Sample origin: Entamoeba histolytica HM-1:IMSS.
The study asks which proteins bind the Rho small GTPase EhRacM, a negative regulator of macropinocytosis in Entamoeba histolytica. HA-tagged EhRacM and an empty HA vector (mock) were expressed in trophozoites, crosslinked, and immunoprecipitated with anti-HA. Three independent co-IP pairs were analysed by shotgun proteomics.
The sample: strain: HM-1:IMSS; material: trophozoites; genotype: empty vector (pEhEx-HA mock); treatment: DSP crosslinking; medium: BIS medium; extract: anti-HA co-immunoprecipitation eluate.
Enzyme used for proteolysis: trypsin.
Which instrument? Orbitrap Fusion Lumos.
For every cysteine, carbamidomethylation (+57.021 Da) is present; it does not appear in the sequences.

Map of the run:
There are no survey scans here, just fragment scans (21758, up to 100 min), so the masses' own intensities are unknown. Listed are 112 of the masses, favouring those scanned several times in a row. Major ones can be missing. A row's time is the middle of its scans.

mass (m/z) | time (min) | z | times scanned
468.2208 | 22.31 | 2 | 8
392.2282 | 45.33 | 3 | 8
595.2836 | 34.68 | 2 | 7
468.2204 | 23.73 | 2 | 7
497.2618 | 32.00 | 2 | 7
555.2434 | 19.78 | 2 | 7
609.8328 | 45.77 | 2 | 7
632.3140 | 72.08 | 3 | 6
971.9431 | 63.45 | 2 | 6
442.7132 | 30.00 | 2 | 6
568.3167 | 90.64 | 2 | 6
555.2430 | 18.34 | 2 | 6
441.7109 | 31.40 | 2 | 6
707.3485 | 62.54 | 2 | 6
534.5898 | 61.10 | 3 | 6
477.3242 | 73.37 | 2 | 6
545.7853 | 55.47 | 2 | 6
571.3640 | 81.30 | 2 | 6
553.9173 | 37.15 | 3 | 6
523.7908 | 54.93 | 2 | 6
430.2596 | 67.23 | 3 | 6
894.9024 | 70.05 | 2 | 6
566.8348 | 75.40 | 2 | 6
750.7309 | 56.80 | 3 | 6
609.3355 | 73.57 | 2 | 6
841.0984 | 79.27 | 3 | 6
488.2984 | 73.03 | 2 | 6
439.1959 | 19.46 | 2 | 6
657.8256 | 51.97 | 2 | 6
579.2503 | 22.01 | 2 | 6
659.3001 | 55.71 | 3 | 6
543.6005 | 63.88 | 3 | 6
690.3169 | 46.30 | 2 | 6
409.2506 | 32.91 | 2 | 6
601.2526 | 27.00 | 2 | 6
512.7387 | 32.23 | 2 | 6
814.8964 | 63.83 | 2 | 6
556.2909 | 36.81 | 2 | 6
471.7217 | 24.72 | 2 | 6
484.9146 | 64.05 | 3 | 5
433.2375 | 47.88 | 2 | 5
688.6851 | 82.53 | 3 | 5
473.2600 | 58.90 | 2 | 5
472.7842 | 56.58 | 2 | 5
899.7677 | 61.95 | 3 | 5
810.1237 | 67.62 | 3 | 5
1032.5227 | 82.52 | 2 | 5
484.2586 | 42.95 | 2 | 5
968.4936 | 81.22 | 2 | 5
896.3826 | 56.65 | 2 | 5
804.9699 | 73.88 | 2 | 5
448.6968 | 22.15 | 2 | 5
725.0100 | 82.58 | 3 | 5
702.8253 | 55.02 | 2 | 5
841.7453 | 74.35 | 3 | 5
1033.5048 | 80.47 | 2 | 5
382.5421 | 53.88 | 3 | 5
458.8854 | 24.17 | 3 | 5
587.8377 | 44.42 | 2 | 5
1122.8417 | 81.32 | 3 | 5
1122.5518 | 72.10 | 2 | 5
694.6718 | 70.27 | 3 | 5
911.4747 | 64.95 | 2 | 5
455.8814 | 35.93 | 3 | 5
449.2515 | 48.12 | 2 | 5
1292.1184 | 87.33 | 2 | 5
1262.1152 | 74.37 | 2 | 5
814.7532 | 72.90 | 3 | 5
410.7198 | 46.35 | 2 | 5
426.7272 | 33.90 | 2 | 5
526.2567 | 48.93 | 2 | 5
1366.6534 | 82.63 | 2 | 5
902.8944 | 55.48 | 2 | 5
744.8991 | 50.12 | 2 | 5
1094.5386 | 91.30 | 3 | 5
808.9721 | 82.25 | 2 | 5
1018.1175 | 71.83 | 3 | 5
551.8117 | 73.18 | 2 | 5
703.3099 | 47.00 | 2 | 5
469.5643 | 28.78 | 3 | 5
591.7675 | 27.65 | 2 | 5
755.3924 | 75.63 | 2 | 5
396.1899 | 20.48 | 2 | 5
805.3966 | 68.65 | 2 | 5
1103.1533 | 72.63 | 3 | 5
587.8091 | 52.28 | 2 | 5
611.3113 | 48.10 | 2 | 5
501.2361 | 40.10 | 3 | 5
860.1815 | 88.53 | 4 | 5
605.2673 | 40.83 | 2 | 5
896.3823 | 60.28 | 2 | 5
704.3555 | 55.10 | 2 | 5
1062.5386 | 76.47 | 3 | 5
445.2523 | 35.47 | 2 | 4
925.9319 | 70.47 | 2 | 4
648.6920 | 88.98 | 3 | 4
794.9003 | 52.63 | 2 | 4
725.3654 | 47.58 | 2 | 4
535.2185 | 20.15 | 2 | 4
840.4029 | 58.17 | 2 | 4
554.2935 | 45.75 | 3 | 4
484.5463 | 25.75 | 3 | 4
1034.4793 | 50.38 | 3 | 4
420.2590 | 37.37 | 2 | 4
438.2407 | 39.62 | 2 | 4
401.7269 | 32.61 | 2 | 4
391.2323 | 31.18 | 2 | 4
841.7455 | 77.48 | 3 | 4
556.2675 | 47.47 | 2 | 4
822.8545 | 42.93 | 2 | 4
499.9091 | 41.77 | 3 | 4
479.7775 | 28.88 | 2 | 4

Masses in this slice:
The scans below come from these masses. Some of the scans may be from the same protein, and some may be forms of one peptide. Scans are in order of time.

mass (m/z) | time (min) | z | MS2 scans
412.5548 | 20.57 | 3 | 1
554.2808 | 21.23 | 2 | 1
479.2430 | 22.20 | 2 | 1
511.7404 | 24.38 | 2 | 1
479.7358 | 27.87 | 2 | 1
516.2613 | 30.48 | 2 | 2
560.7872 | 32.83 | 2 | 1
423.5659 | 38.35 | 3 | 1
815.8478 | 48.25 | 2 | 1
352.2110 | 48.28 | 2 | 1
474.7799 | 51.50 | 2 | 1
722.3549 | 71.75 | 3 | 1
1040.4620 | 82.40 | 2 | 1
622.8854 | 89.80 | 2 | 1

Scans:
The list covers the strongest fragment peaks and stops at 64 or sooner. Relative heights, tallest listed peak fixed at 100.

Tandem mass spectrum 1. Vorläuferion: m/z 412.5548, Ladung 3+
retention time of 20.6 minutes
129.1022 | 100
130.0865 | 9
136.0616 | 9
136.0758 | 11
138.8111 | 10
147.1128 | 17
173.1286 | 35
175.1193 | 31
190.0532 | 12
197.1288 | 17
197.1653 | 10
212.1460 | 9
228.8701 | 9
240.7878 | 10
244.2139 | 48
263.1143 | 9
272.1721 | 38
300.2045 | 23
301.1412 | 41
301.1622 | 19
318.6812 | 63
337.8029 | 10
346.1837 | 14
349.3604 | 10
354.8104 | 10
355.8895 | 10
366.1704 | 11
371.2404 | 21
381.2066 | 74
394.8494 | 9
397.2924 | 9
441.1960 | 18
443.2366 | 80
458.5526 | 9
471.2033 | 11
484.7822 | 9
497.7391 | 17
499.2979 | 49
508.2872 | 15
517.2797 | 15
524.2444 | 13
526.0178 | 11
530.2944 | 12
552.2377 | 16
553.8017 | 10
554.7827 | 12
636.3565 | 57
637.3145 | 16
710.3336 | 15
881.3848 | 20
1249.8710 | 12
Top candidate: KIIDEGHPGNR
Confidence: very strong, 99%
From: Eukaryotic translation initiation factor eIF-5 (EHI_129770, C4M5Q8)
Interpreted peaks: y1+ = 175.1193, y3+ = 346.1837, y8++ = 441.1960, y4+ = 443.2366, y9++ = 497.7391, y6+ = 637.3145, y8+ = 881.3848

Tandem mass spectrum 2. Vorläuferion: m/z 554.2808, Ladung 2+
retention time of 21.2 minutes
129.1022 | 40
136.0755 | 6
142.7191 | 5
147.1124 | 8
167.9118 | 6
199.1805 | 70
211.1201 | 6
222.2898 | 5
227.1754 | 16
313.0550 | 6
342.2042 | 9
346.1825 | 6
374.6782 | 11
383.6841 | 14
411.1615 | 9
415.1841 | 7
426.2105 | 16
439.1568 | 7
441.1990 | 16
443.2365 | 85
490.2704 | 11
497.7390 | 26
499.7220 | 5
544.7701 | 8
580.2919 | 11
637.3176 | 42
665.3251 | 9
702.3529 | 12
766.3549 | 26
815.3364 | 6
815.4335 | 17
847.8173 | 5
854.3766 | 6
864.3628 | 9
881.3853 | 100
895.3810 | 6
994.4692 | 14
Compared with scan 1, the neutral mass is about 128.10 Da lighter. Shared peaks include that scan's y3+, y4+, y6+, y8+, y8++ and y9++.
Top candidate: IIDEGHPGNR
Confidence: very strong, 99%
From: Eukaryotic translation initiation factor eIF-5 (EHI_129770, C4M5Q8)
Interpreted peaks: a2+ = 199.1805, b2+ = 227.1754, b3+ = 342.2042, y3+ = 346.1825, y7-H2O++ = 374.6782, y7++ = 383.6841, int IDEG = 415.1841, y4-NH3+ = 426.2105, int DEGH = 439.1568, y8++ = 441.1990, y4+ = 443.2365, y9++ = 497.7390, y5+ = 580.2919, y6+ = 637.3176, b6+ = 665.3251, y7+ = 766.3549, y8-NH3+ = 864.3628, y8+ = 881.3853, y9+ = 994.4692

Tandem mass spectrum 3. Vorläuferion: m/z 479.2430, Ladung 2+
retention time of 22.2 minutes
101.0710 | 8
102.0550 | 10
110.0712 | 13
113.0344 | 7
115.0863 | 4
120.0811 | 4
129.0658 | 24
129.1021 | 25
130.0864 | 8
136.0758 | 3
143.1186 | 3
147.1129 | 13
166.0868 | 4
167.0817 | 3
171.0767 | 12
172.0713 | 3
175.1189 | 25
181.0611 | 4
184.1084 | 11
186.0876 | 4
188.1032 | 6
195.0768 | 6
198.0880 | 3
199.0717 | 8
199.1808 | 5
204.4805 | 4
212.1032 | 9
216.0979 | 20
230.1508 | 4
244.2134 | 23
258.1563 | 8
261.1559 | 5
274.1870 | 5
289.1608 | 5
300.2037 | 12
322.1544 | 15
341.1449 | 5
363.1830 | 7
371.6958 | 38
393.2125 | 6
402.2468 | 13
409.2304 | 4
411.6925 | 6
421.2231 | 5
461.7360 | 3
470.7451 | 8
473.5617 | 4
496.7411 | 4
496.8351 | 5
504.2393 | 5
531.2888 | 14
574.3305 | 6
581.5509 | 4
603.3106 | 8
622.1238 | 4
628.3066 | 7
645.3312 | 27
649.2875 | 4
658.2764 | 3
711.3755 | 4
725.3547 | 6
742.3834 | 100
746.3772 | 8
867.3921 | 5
Top candidate: TNPNELNR
Confidence: very strong, 99%
From: EH domain-containing protein (EHI_010300, C4LYS7)
Interpreted peaks: immonium E = 102.0550, y1+ = 175.1189, int NP-CO = 184.1084, a2+ = 188.1032, b2-H2O+ = 198.0880, b2-NH3+ = 199.0717, int NP = 212.1032, b2+ = 216.0979, y2+ = 289.1608, int PNE = 341.1449, y6-NH3++ = 363.1830, y6++ = 371.6958, y3+ = 402.2468, y4+ = 531.2888, y5-NH3+ = 628.3066, y5+ = 645.3312, y6-NH3+ = 725.3547, y6+ = 742.3834

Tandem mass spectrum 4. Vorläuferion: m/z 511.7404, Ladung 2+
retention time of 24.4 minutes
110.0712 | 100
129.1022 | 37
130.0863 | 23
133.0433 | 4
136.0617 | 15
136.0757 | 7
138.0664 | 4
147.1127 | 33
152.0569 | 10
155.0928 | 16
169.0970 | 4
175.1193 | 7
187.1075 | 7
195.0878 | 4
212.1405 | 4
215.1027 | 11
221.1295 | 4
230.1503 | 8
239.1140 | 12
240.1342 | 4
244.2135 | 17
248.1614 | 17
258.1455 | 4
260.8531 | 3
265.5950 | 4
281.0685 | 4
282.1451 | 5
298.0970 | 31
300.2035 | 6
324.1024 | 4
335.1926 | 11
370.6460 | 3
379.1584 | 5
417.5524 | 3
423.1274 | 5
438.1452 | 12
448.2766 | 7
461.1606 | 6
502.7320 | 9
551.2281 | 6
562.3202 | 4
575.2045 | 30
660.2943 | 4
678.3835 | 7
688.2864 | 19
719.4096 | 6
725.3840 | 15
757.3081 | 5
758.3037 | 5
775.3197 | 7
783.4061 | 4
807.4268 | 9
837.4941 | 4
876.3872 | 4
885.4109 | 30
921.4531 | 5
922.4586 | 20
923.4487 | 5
Top candidate: HCYNLSTK
Confidence: very strong, 99%
From: Eukaryotic translation initiation factor eIF-5 (EHI_129770, C4M5Q8)
Interpreted peaks: immonium H = 110.0712, y1-H2O+ = 129.1022, y1-NH3+ = 130.0863, immonium C(cam) = 133.0433, immonium Y = 136.0757, y1+ = 147.1127, y2-H2O+ = 230.1503, y2+ = 248.1614, b2+ = 298.0970, int CY = 324.1024, y3+ = 335.1926, b6-H2O++ = 379.1584, int CYN = 438.1452, y4+ = 448.2766, b3+ = 461.1606, p-H2O++ = 502.7320, int CYNL = 551.2281, y5+ = 562.3202, b4+ = 575.2045, a5+ = 660.2943, b5+ = 688.2864, y6+ = 725.3840, b6-H2O+ = 757.3081, b6+ = 775.3197, y7+ = 885.4109

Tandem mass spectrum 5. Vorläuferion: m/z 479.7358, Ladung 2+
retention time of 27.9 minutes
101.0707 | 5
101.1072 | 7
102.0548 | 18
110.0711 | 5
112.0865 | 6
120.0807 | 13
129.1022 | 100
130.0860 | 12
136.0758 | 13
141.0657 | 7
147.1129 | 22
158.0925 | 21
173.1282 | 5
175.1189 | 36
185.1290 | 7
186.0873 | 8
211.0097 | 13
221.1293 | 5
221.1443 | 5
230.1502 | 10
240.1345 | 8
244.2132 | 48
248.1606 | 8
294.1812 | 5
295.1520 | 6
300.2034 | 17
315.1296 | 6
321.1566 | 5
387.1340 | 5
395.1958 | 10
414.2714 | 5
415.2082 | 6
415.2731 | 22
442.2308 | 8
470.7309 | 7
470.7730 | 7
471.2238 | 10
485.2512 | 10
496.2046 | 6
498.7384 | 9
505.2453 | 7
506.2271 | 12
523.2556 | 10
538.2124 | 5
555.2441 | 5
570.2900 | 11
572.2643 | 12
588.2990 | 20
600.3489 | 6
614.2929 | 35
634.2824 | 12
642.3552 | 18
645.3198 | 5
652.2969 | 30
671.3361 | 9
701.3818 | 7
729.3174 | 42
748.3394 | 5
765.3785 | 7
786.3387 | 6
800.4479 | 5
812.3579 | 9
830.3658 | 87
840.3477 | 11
Top candidate: KTDEFYR
Confidence: very strong, 99%
From: Eukaryotic translation initiation factor eIF-5 (EHI_129770, C4M5Q8)
Interpreted peaks: a1+ = 101.1072, immonium E = 102.0548, immonium R-NH3 = 112.0865, immonium F = 120.0807, immonium Y = 136.0758, y1-NH3+ = 158.0925, y1+ = 175.1189, b2+ = 230.1502, y2-NH3+ = 321.1566, p-H2O++ = 470.7309, p-NH3++ = 471.2238, y3+ = 485.2512, y4+ = 614.2929, y5+ = 729.3174, y6-H2O+ = 812.3579, y6+ = 830.3658
Likely also present: NAEKEVIEQM[Oxidation]TK, 3+, precursor 479.24. Ions: y1+ = 147.1129, b2+ = 186.0873, y2+ = 248.1606, b3+ = 315.1296, y3+ = 395.1958, y4+ = 523.2556, b5+ = 572.2643, y5+ = 652.2969, b6+ = 671.3361, y6+ = 765.3785

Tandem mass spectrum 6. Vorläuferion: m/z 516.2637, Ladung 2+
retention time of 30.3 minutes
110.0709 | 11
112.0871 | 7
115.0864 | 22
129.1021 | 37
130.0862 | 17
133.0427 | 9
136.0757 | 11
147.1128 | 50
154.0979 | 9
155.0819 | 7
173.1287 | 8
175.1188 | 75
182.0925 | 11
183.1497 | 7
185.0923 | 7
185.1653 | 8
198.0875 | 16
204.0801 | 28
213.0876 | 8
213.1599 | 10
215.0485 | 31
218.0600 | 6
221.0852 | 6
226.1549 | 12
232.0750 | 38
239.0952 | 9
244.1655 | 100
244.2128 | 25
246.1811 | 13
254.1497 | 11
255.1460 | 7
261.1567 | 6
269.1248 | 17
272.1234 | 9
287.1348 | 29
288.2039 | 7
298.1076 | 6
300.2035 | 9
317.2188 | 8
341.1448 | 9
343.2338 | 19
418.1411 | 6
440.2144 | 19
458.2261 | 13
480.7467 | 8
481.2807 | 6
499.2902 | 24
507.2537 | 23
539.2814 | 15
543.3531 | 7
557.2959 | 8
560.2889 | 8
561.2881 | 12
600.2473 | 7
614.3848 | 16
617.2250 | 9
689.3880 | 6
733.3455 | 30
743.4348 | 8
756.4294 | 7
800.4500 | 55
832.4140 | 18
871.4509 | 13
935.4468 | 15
Top candidate: ACGEATVVPK
Confidence: very strong, 99%
From: Eukaryotic translation initiation factor eIF-5 (EHI_129770, C4M5Q8)
Interpreted peaks: y1-H2O+ = 129.1021, y1-NH3+ = 130.0862, immonium C(cam) = 133.0427, y1+ = 147.1128, a2+ = 204.0801, y2-H2O+ = 226.1549, b2+ = 232.0750, y2+ = 244.1655, y3+ = 343.2338, b4+ = 418.1411, y9++ = 480.7467, p-H2O++ = 507.2537, y5+ = 543.3531, y6+ = 614.3848, y7+ = 743.4348, y8+ = 800.4500

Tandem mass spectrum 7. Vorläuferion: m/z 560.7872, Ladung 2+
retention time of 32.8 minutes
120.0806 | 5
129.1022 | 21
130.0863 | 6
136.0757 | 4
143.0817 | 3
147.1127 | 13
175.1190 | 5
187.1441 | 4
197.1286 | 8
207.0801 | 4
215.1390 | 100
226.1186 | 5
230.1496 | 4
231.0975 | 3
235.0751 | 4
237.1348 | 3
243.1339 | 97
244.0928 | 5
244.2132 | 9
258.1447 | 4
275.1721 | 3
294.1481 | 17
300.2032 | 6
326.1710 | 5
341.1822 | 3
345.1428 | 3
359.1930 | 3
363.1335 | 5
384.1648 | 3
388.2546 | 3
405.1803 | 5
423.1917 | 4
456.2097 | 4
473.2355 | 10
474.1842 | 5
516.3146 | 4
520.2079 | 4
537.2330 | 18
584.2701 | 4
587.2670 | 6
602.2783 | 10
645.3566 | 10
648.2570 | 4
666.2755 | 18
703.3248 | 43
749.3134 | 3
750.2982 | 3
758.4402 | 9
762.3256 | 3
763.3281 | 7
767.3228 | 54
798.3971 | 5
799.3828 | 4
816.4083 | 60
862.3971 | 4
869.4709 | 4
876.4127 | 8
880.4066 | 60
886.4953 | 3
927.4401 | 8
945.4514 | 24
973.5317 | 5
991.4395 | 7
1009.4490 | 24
Top candidate: M[Oxidation]SQIEQLQK
Confidence: strong, 90%
From: EH domain-containing protein (EHI_010300, C4LYS7)
Interpreted peaks: y1-H2O+ = 129.1022, y1-NH3+ = 130.0863, y1+ = 147.1127, a2+ = 207.0801, b2+ = 235.0751, y2-NH3+ = 258.1447, y2+ = 275.1721, b3+ = 363.1335, y3+ = 388.2546, y4+ = 516.3146, y5+ = 645.3566, y6+ = 758.4402, y7-NH3+ = 869.4709, y7+ = 886.4953, y8+ = 973.5317
Likely also present: IEITENEM[Oxidation]K, 2+, precursor 561.77. Ions: b2+ = 243.1339, y2+ = 294.1481, y3+ = 423.1917, y4+ = 537.2330, y5+ = 666.2755, y6+ = 767.3228, y7+ = 880.4066, y8+ = 1009.4490

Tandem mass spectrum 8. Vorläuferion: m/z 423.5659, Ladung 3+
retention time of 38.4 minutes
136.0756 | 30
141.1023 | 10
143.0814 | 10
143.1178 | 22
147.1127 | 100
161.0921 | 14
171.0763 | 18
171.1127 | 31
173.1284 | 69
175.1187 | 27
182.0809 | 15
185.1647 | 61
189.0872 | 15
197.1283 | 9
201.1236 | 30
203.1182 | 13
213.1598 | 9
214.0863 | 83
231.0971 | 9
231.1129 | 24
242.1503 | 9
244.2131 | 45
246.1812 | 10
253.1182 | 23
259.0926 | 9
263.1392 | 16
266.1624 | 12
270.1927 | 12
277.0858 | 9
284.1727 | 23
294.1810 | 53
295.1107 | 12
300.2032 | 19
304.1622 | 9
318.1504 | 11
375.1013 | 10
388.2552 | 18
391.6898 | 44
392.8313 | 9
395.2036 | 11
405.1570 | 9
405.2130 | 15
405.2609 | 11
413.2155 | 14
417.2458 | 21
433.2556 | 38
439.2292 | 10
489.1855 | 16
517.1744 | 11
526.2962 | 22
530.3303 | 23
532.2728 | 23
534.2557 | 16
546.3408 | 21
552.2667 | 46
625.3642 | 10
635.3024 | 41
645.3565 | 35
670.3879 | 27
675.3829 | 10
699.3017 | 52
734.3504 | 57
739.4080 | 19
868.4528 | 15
Top candidate: VISTENVIEHK
Confidence: very strong, 99%
From: EH domain-containing protein (EHI_010300, C4LYS7)
Interpreted peaks: y1+ = 147.1127, a2+ = 185.1647, b2+ = 213.1598, y2-H2O+ = 266.1624, y2+ = 284.1727, y3-H2O+ = 395.2036, y3+ = 413.2155, y4+ = 526.2962, y5+ = 625.3642, y6+ = 739.4080, y7+ = 868.4528

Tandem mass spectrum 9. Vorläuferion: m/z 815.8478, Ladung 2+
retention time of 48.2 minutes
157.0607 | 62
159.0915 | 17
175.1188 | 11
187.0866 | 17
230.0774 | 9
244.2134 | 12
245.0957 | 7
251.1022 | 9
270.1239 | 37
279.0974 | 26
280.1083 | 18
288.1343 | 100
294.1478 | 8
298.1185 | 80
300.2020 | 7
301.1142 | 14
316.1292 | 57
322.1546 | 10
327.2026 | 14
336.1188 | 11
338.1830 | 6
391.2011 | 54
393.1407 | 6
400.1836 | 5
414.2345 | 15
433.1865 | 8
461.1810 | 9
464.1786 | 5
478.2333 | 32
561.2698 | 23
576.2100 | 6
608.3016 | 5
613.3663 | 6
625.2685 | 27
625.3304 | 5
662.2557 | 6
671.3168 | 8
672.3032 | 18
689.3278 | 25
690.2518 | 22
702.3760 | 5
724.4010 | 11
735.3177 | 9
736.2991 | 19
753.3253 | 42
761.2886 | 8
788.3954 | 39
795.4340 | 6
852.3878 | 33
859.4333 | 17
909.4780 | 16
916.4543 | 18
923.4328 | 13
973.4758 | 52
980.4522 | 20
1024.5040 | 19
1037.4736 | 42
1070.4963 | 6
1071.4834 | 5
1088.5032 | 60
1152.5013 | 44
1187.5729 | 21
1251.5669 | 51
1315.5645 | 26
Top candidate: EWYDGGAVQM[Oxidation]SPM[Oxidation]K
Confidence: very strong, 99%
From: Eukaryotic translation initiation factor eIF-5 (EHI_129770, C4M5Q8)
Interpreted peaks: immonium W = 159.0915, int DGG = 230.0774, int PM[Oxidation] = 245.0957, int YD-CO = 251.1022, int YD = 279.0974, a2+ = 288.1343, y2+ = 294.1478, b2-H2O+ = 298.1185, int DGGA = 301.1142, b2+ = 316.1292, y3-CH4SO+ = 327.2026, int YDG = 336.1188, y3+ = 391.2011, int YDGG = 393.1407, y4-CH4SO+ = 414.2345, b3-H2O+ = 461.1810, y4+ = 478.2333, y5-CH4SO+ = 561.2698, b4-H2O+ = 576.2100, y5+ = 625.2685, y6-CH4SO+ = 689.3278, b6-H2O+ = 690.2518, y6-H2O+ = 735.3177, y6-NH3+ = 736.2991, y6+ = 753.3253, b7-H2O+ = 761.2886, y7-CH4SO+ = 788.3954, y7+ = 852.3878, y8-CH4SO+ = 859.4333, y9-CH4SO+ = 916.4543, y8+ = 923.4328, y10-CH4SO+ = 973.4758, y9+ = 980.4522, y10+ = 1037.4736, y11-CH4SO+ = 1088.5032, y11+ = 1152.5013, y12-CH4SO+ = 1251.5669, y12+ = 1315.5645

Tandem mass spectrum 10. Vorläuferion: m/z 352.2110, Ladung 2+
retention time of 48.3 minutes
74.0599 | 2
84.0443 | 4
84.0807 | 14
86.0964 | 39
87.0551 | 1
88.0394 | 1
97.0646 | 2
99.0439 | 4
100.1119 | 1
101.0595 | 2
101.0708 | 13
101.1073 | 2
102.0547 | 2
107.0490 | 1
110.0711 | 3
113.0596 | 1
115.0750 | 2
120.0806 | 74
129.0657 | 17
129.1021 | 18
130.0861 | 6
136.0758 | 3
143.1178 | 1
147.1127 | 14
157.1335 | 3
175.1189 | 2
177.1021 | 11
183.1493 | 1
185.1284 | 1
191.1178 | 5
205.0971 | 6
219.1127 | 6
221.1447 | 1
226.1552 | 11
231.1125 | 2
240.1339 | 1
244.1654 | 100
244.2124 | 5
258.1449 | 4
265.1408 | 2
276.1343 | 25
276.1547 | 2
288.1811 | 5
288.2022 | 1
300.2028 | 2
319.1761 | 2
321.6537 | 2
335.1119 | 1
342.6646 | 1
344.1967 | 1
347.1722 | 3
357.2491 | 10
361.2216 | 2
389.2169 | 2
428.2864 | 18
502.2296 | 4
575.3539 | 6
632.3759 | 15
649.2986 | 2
Top candidate: AGFAIPK
Confidence: very strong, 99%
From: EH domain-containing protein (EHI_010300, C4LYS7)
Interpreted peaks: immonium K-NH3 = 84.0807, immonium L/I = 86.0964, a2+ = 101.0708, immonium K = 101.1073, immonium F = 120.0806, b2+ = 129.0657, y1-H2O+ = 129.1021, y1-NH3+ = 130.0861, y1+ = 147.1127, int AI-CO = 157.1335, int GF-CO = 177.1021, int AI = 185.1284, int FA-CO = 191.1178, int GF = 205.0971, int FA = 219.1127, y2-H2O+ = 226.1552, y2+ = 244.1654, b3+ = 276.1343, y5++ = 288.1811, a4+ = 319.1761, b4+ = 347.1722, y3+ = 357.2491, int GFAI = 389.2169, y4+ = 428.2864, y5+ = 575.3539, y6+ = 632.3759

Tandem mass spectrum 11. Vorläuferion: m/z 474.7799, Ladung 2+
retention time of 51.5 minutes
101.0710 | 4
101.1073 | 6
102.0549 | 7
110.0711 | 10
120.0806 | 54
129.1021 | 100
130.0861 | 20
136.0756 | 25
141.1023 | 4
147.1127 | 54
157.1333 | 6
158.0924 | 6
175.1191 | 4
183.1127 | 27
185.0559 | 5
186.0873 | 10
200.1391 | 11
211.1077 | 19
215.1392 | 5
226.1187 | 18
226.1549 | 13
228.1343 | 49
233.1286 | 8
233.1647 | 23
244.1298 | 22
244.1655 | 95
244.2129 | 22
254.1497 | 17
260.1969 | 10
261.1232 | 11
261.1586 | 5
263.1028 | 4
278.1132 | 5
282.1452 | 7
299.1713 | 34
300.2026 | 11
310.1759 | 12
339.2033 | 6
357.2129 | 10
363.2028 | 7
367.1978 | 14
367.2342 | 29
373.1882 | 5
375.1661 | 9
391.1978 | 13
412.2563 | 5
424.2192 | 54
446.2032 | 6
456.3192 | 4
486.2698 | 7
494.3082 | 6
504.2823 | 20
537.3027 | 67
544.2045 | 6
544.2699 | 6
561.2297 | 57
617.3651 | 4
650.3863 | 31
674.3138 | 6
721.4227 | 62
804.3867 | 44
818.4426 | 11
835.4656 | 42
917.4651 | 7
Top candidate: LNALIGGYK
Confidence: very strong, 99%
From: Eukaryotic translation initiation factor eIF-5 (EHI_129770, C4M5Q8)
Interpreted peaks: immonium K = 101.1073, y1-H2O+ = 129.1021, y1-NH3+ = 130.0861, immonium Y = 136.0756, y1+ = 147.1127, int NA-CO = 158.0924, int NA = 186.0873, a2+ = 200.1391, b2-NH3+ = 211.1077, b2+ = 228.1343, int GGY = 278.1132, b3-NH3+ = 282.1452, b3+ = 299.1713, y2+ = 310.1759, y3+ = 367.1978, int IGGY = 391.1978, b4+ = 412.2563, y4+ = 424.2192, y5+ = 537.3027, y6+ = 650.3863, y7+ = 721.4227, y8-NH3+ = 818.4426, y8+ = 835.4656
Likely also present: IFDKIPYNADPK, 3+, precursor 474.25. Ions: y2+ = 244.1655, b2+ = 261.1586, b4+ = 504.2823, y5+ = 544.2699, b5+ = 617.3651, y7+ = 804.3867

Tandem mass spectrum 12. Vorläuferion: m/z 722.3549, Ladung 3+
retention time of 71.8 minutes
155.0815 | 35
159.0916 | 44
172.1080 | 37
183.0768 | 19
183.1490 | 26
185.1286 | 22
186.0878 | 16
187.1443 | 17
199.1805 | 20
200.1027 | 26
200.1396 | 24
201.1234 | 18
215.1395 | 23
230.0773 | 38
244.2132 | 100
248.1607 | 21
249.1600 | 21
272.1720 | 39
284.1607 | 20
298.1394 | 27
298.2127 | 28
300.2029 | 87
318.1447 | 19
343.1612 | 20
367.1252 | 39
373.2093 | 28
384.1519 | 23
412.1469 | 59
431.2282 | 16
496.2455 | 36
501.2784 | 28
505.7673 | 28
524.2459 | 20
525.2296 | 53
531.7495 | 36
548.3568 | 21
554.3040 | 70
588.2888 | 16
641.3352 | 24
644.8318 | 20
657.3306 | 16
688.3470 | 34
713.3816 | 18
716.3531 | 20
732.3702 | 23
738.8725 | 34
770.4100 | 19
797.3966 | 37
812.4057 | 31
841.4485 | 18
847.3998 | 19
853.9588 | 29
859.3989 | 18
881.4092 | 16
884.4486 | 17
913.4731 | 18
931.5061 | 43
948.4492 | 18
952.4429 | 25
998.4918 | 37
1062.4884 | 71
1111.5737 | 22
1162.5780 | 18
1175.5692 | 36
Top candidate: QADNLFTSLINTDHVTM[Oxidation]TK
Confidence: very strong, 99%
From: EH domain-containing protein (EHI_010300, C4LYS7)
Interpreted peaks: a2+ = 172.1080, b2-NH3+ = 183.0768, b2+ = 200.1027, y2+ = 248.1607, int DNL = 343.1612, b4-NH3+ = 412.1469, y4+ = 496.2455, b5-H2O+ = 524.2459, b5-NH3+ = 525.2296, y9++ = 531.7495, y10++ = 588.2888, y11++ = 644.8318, y12++ = 688.3470, p-H2O+++ = 716.3531, y6+ = 732.3702, y13++ = 738.8725, y14++ = 812.4057, y7+ = 847.3998, b8-H2O+ = 859.3989, y8-CH4SO+ = 884.4486, y8+ = 948.4492, y9-CH4SO+ = 998.4918, y9+ = 1062.4884, y10-CH4SO+ = 1111.5737, y10+ = 1175.5692

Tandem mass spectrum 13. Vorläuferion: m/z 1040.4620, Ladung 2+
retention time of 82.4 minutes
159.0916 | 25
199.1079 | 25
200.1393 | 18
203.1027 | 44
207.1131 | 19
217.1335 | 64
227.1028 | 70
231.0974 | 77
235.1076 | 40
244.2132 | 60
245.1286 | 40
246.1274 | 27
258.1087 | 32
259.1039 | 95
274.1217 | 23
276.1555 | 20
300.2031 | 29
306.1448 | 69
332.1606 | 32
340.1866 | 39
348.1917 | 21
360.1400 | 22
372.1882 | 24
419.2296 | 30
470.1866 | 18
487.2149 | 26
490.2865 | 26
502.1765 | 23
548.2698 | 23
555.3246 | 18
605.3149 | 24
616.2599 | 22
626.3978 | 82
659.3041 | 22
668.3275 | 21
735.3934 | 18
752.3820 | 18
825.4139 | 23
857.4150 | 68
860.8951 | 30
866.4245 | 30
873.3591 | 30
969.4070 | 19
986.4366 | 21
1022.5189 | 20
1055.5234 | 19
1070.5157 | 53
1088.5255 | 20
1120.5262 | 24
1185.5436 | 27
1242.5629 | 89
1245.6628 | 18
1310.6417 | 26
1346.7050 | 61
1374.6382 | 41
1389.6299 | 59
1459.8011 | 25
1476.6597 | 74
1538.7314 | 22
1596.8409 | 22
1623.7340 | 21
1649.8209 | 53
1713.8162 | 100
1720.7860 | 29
Top candidate: TEEPFSFGDGFNFDTIEK
Confidence: very strong, 99%
From: EH domain-containing protein (EHI_010300, C4LYS7)
Interpreted peaks: a2+ = 203.1027, b2+ = 231.0974, y2+ = 276.1555, int PFS = 332.1606, b3+ = 360.1400, y4+ = 490.2865, y5+ = 605.3149, y6+ = 752.3820, y15++ = 860.8951, y7+ = 866.4245, y9+ = 1070.5157, y10+ = 1185.5436, y11+ = 1242.5629, y12+ = 1389.6299, y13+ = 1476.6597, y14+ = 1623.7340, y15+ = 1720.7860

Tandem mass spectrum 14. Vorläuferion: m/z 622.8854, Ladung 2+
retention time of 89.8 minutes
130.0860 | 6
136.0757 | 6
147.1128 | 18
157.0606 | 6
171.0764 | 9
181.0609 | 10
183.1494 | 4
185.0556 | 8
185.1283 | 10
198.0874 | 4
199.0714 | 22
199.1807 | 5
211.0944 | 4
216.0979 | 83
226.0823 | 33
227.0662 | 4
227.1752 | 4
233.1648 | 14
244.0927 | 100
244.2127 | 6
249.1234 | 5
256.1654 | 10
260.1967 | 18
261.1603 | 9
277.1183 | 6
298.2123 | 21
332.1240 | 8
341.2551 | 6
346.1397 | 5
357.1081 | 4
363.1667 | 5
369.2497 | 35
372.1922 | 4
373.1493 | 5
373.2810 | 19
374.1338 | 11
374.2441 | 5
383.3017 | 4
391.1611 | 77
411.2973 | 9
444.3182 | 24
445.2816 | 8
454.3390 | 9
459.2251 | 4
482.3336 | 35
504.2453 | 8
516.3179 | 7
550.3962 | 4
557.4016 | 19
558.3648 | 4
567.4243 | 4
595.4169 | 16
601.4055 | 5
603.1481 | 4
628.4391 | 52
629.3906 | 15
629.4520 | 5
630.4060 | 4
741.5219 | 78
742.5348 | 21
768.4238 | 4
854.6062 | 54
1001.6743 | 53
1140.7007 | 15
Top candidate: NEFLLALALLK
Confidence: very strong, 99%
From: EH domain-containing protein (EHI_010300, C4LYS7)
Interpreted peaks: y1-NH3+ = 130.0860, y1+ = 147.1128, int LA = 185.1283, int LL-CO = 199.1807, a2+ = 216.0979, b2-H2O+ = 226.0823, b2-NH3+ = 227.0662, int LL = 227.1752, int FL-CO = 233.1648, b2+ = 244.0927, int EF-CO = 249.1234, int ALA = 256.1654, y2+ = 260.1967, int FL = 261.1603, int EF = 277.1183, int LLA = 298.2123, a3+ = 363.1667, int LALA = 369.2497, b3-H2O+ = 373.1493, y3+ = 373.2810, b3-NH3+ = 374.1338, int FLL = 374.2441, b3+ = 391.1611, int LLAL = 411.2973, y4+ = 444.3182, int FLLA = 445.2816, b4+ = 504.2453, y5+ = 557.4016, y6+ = 628.4391, y7+ = 741.5219, y8+ = 854.6062, y9+ = 1001.6743

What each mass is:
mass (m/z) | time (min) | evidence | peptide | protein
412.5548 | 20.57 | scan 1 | KIIDEGHPGNR | Eukaryotic translation initiation factor eIF-5 (C4M5Q8)
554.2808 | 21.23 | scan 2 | IIDEGHPGNR | Eukaryotic translation initiation factor eIF-5 (C4M5Q8)
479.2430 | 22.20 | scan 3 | TNPNELNR | EH domain-containing protein (C4LYS7)
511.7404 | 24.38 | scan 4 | HCYNLSTK | Eukaryotic translation initiation factor eIF-5 (C4M5Q8)
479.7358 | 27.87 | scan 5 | KTDEFYR | Eukaryotic translation initiation factor eIF-5 (C4M5Q8)
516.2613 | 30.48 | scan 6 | ACGEATVVPK | Eukaryotic translation initiation factor eIF-5 (C4M5Q8)
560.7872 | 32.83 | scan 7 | M[Oxidation]SQIEQLQK | EH domain-containing protein (C4LYS7)
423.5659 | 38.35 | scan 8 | VISTENVIEHK | EH domain-containing protein (C4LYS7)
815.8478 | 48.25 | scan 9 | EWYDGGAVQM[Oxidation]SPM[Oxidation]K | Eukaryotic translation initiation factor eIF-5 (C4M5Q8)
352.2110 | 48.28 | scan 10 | AGFAIPK | EH domain-containing protein (C4LYS7)
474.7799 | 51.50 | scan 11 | LNALIGGYK | Eukaryotic translation initiation factor eIF-5 (C4M5Q8)
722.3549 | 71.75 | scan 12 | QADNLFTSLINTDHVTM[Oxidation]TK | EH domain-containing protein (C4LYS7)
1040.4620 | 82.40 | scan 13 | TEEPFSFGDGFNFDTIEK | EH domain-containing protein (C4LYS7)
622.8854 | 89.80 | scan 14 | NEFLLALALLK | EH domain-containing protein (C4LYS7)

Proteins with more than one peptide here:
- Scans 1, 2, 4, 5, 6, 9 and 11: 7 peptides of Eukaryotic translation initiation factor eIF-5 (EHI_129770, C4M5Q8). These scans cover residues 14-20, 125-134, 202-229 and 310-323 of its 349 residues.
- Scans 3, 7, 8, 10, 12, 13 and 14: 7 peptides of EH domain-containing protein (EHI_010300, C4LYS7). These scans cover residues 111-129, 156-174, 178-184, 247-257, 419-436 and 548-556 of its 653 residues.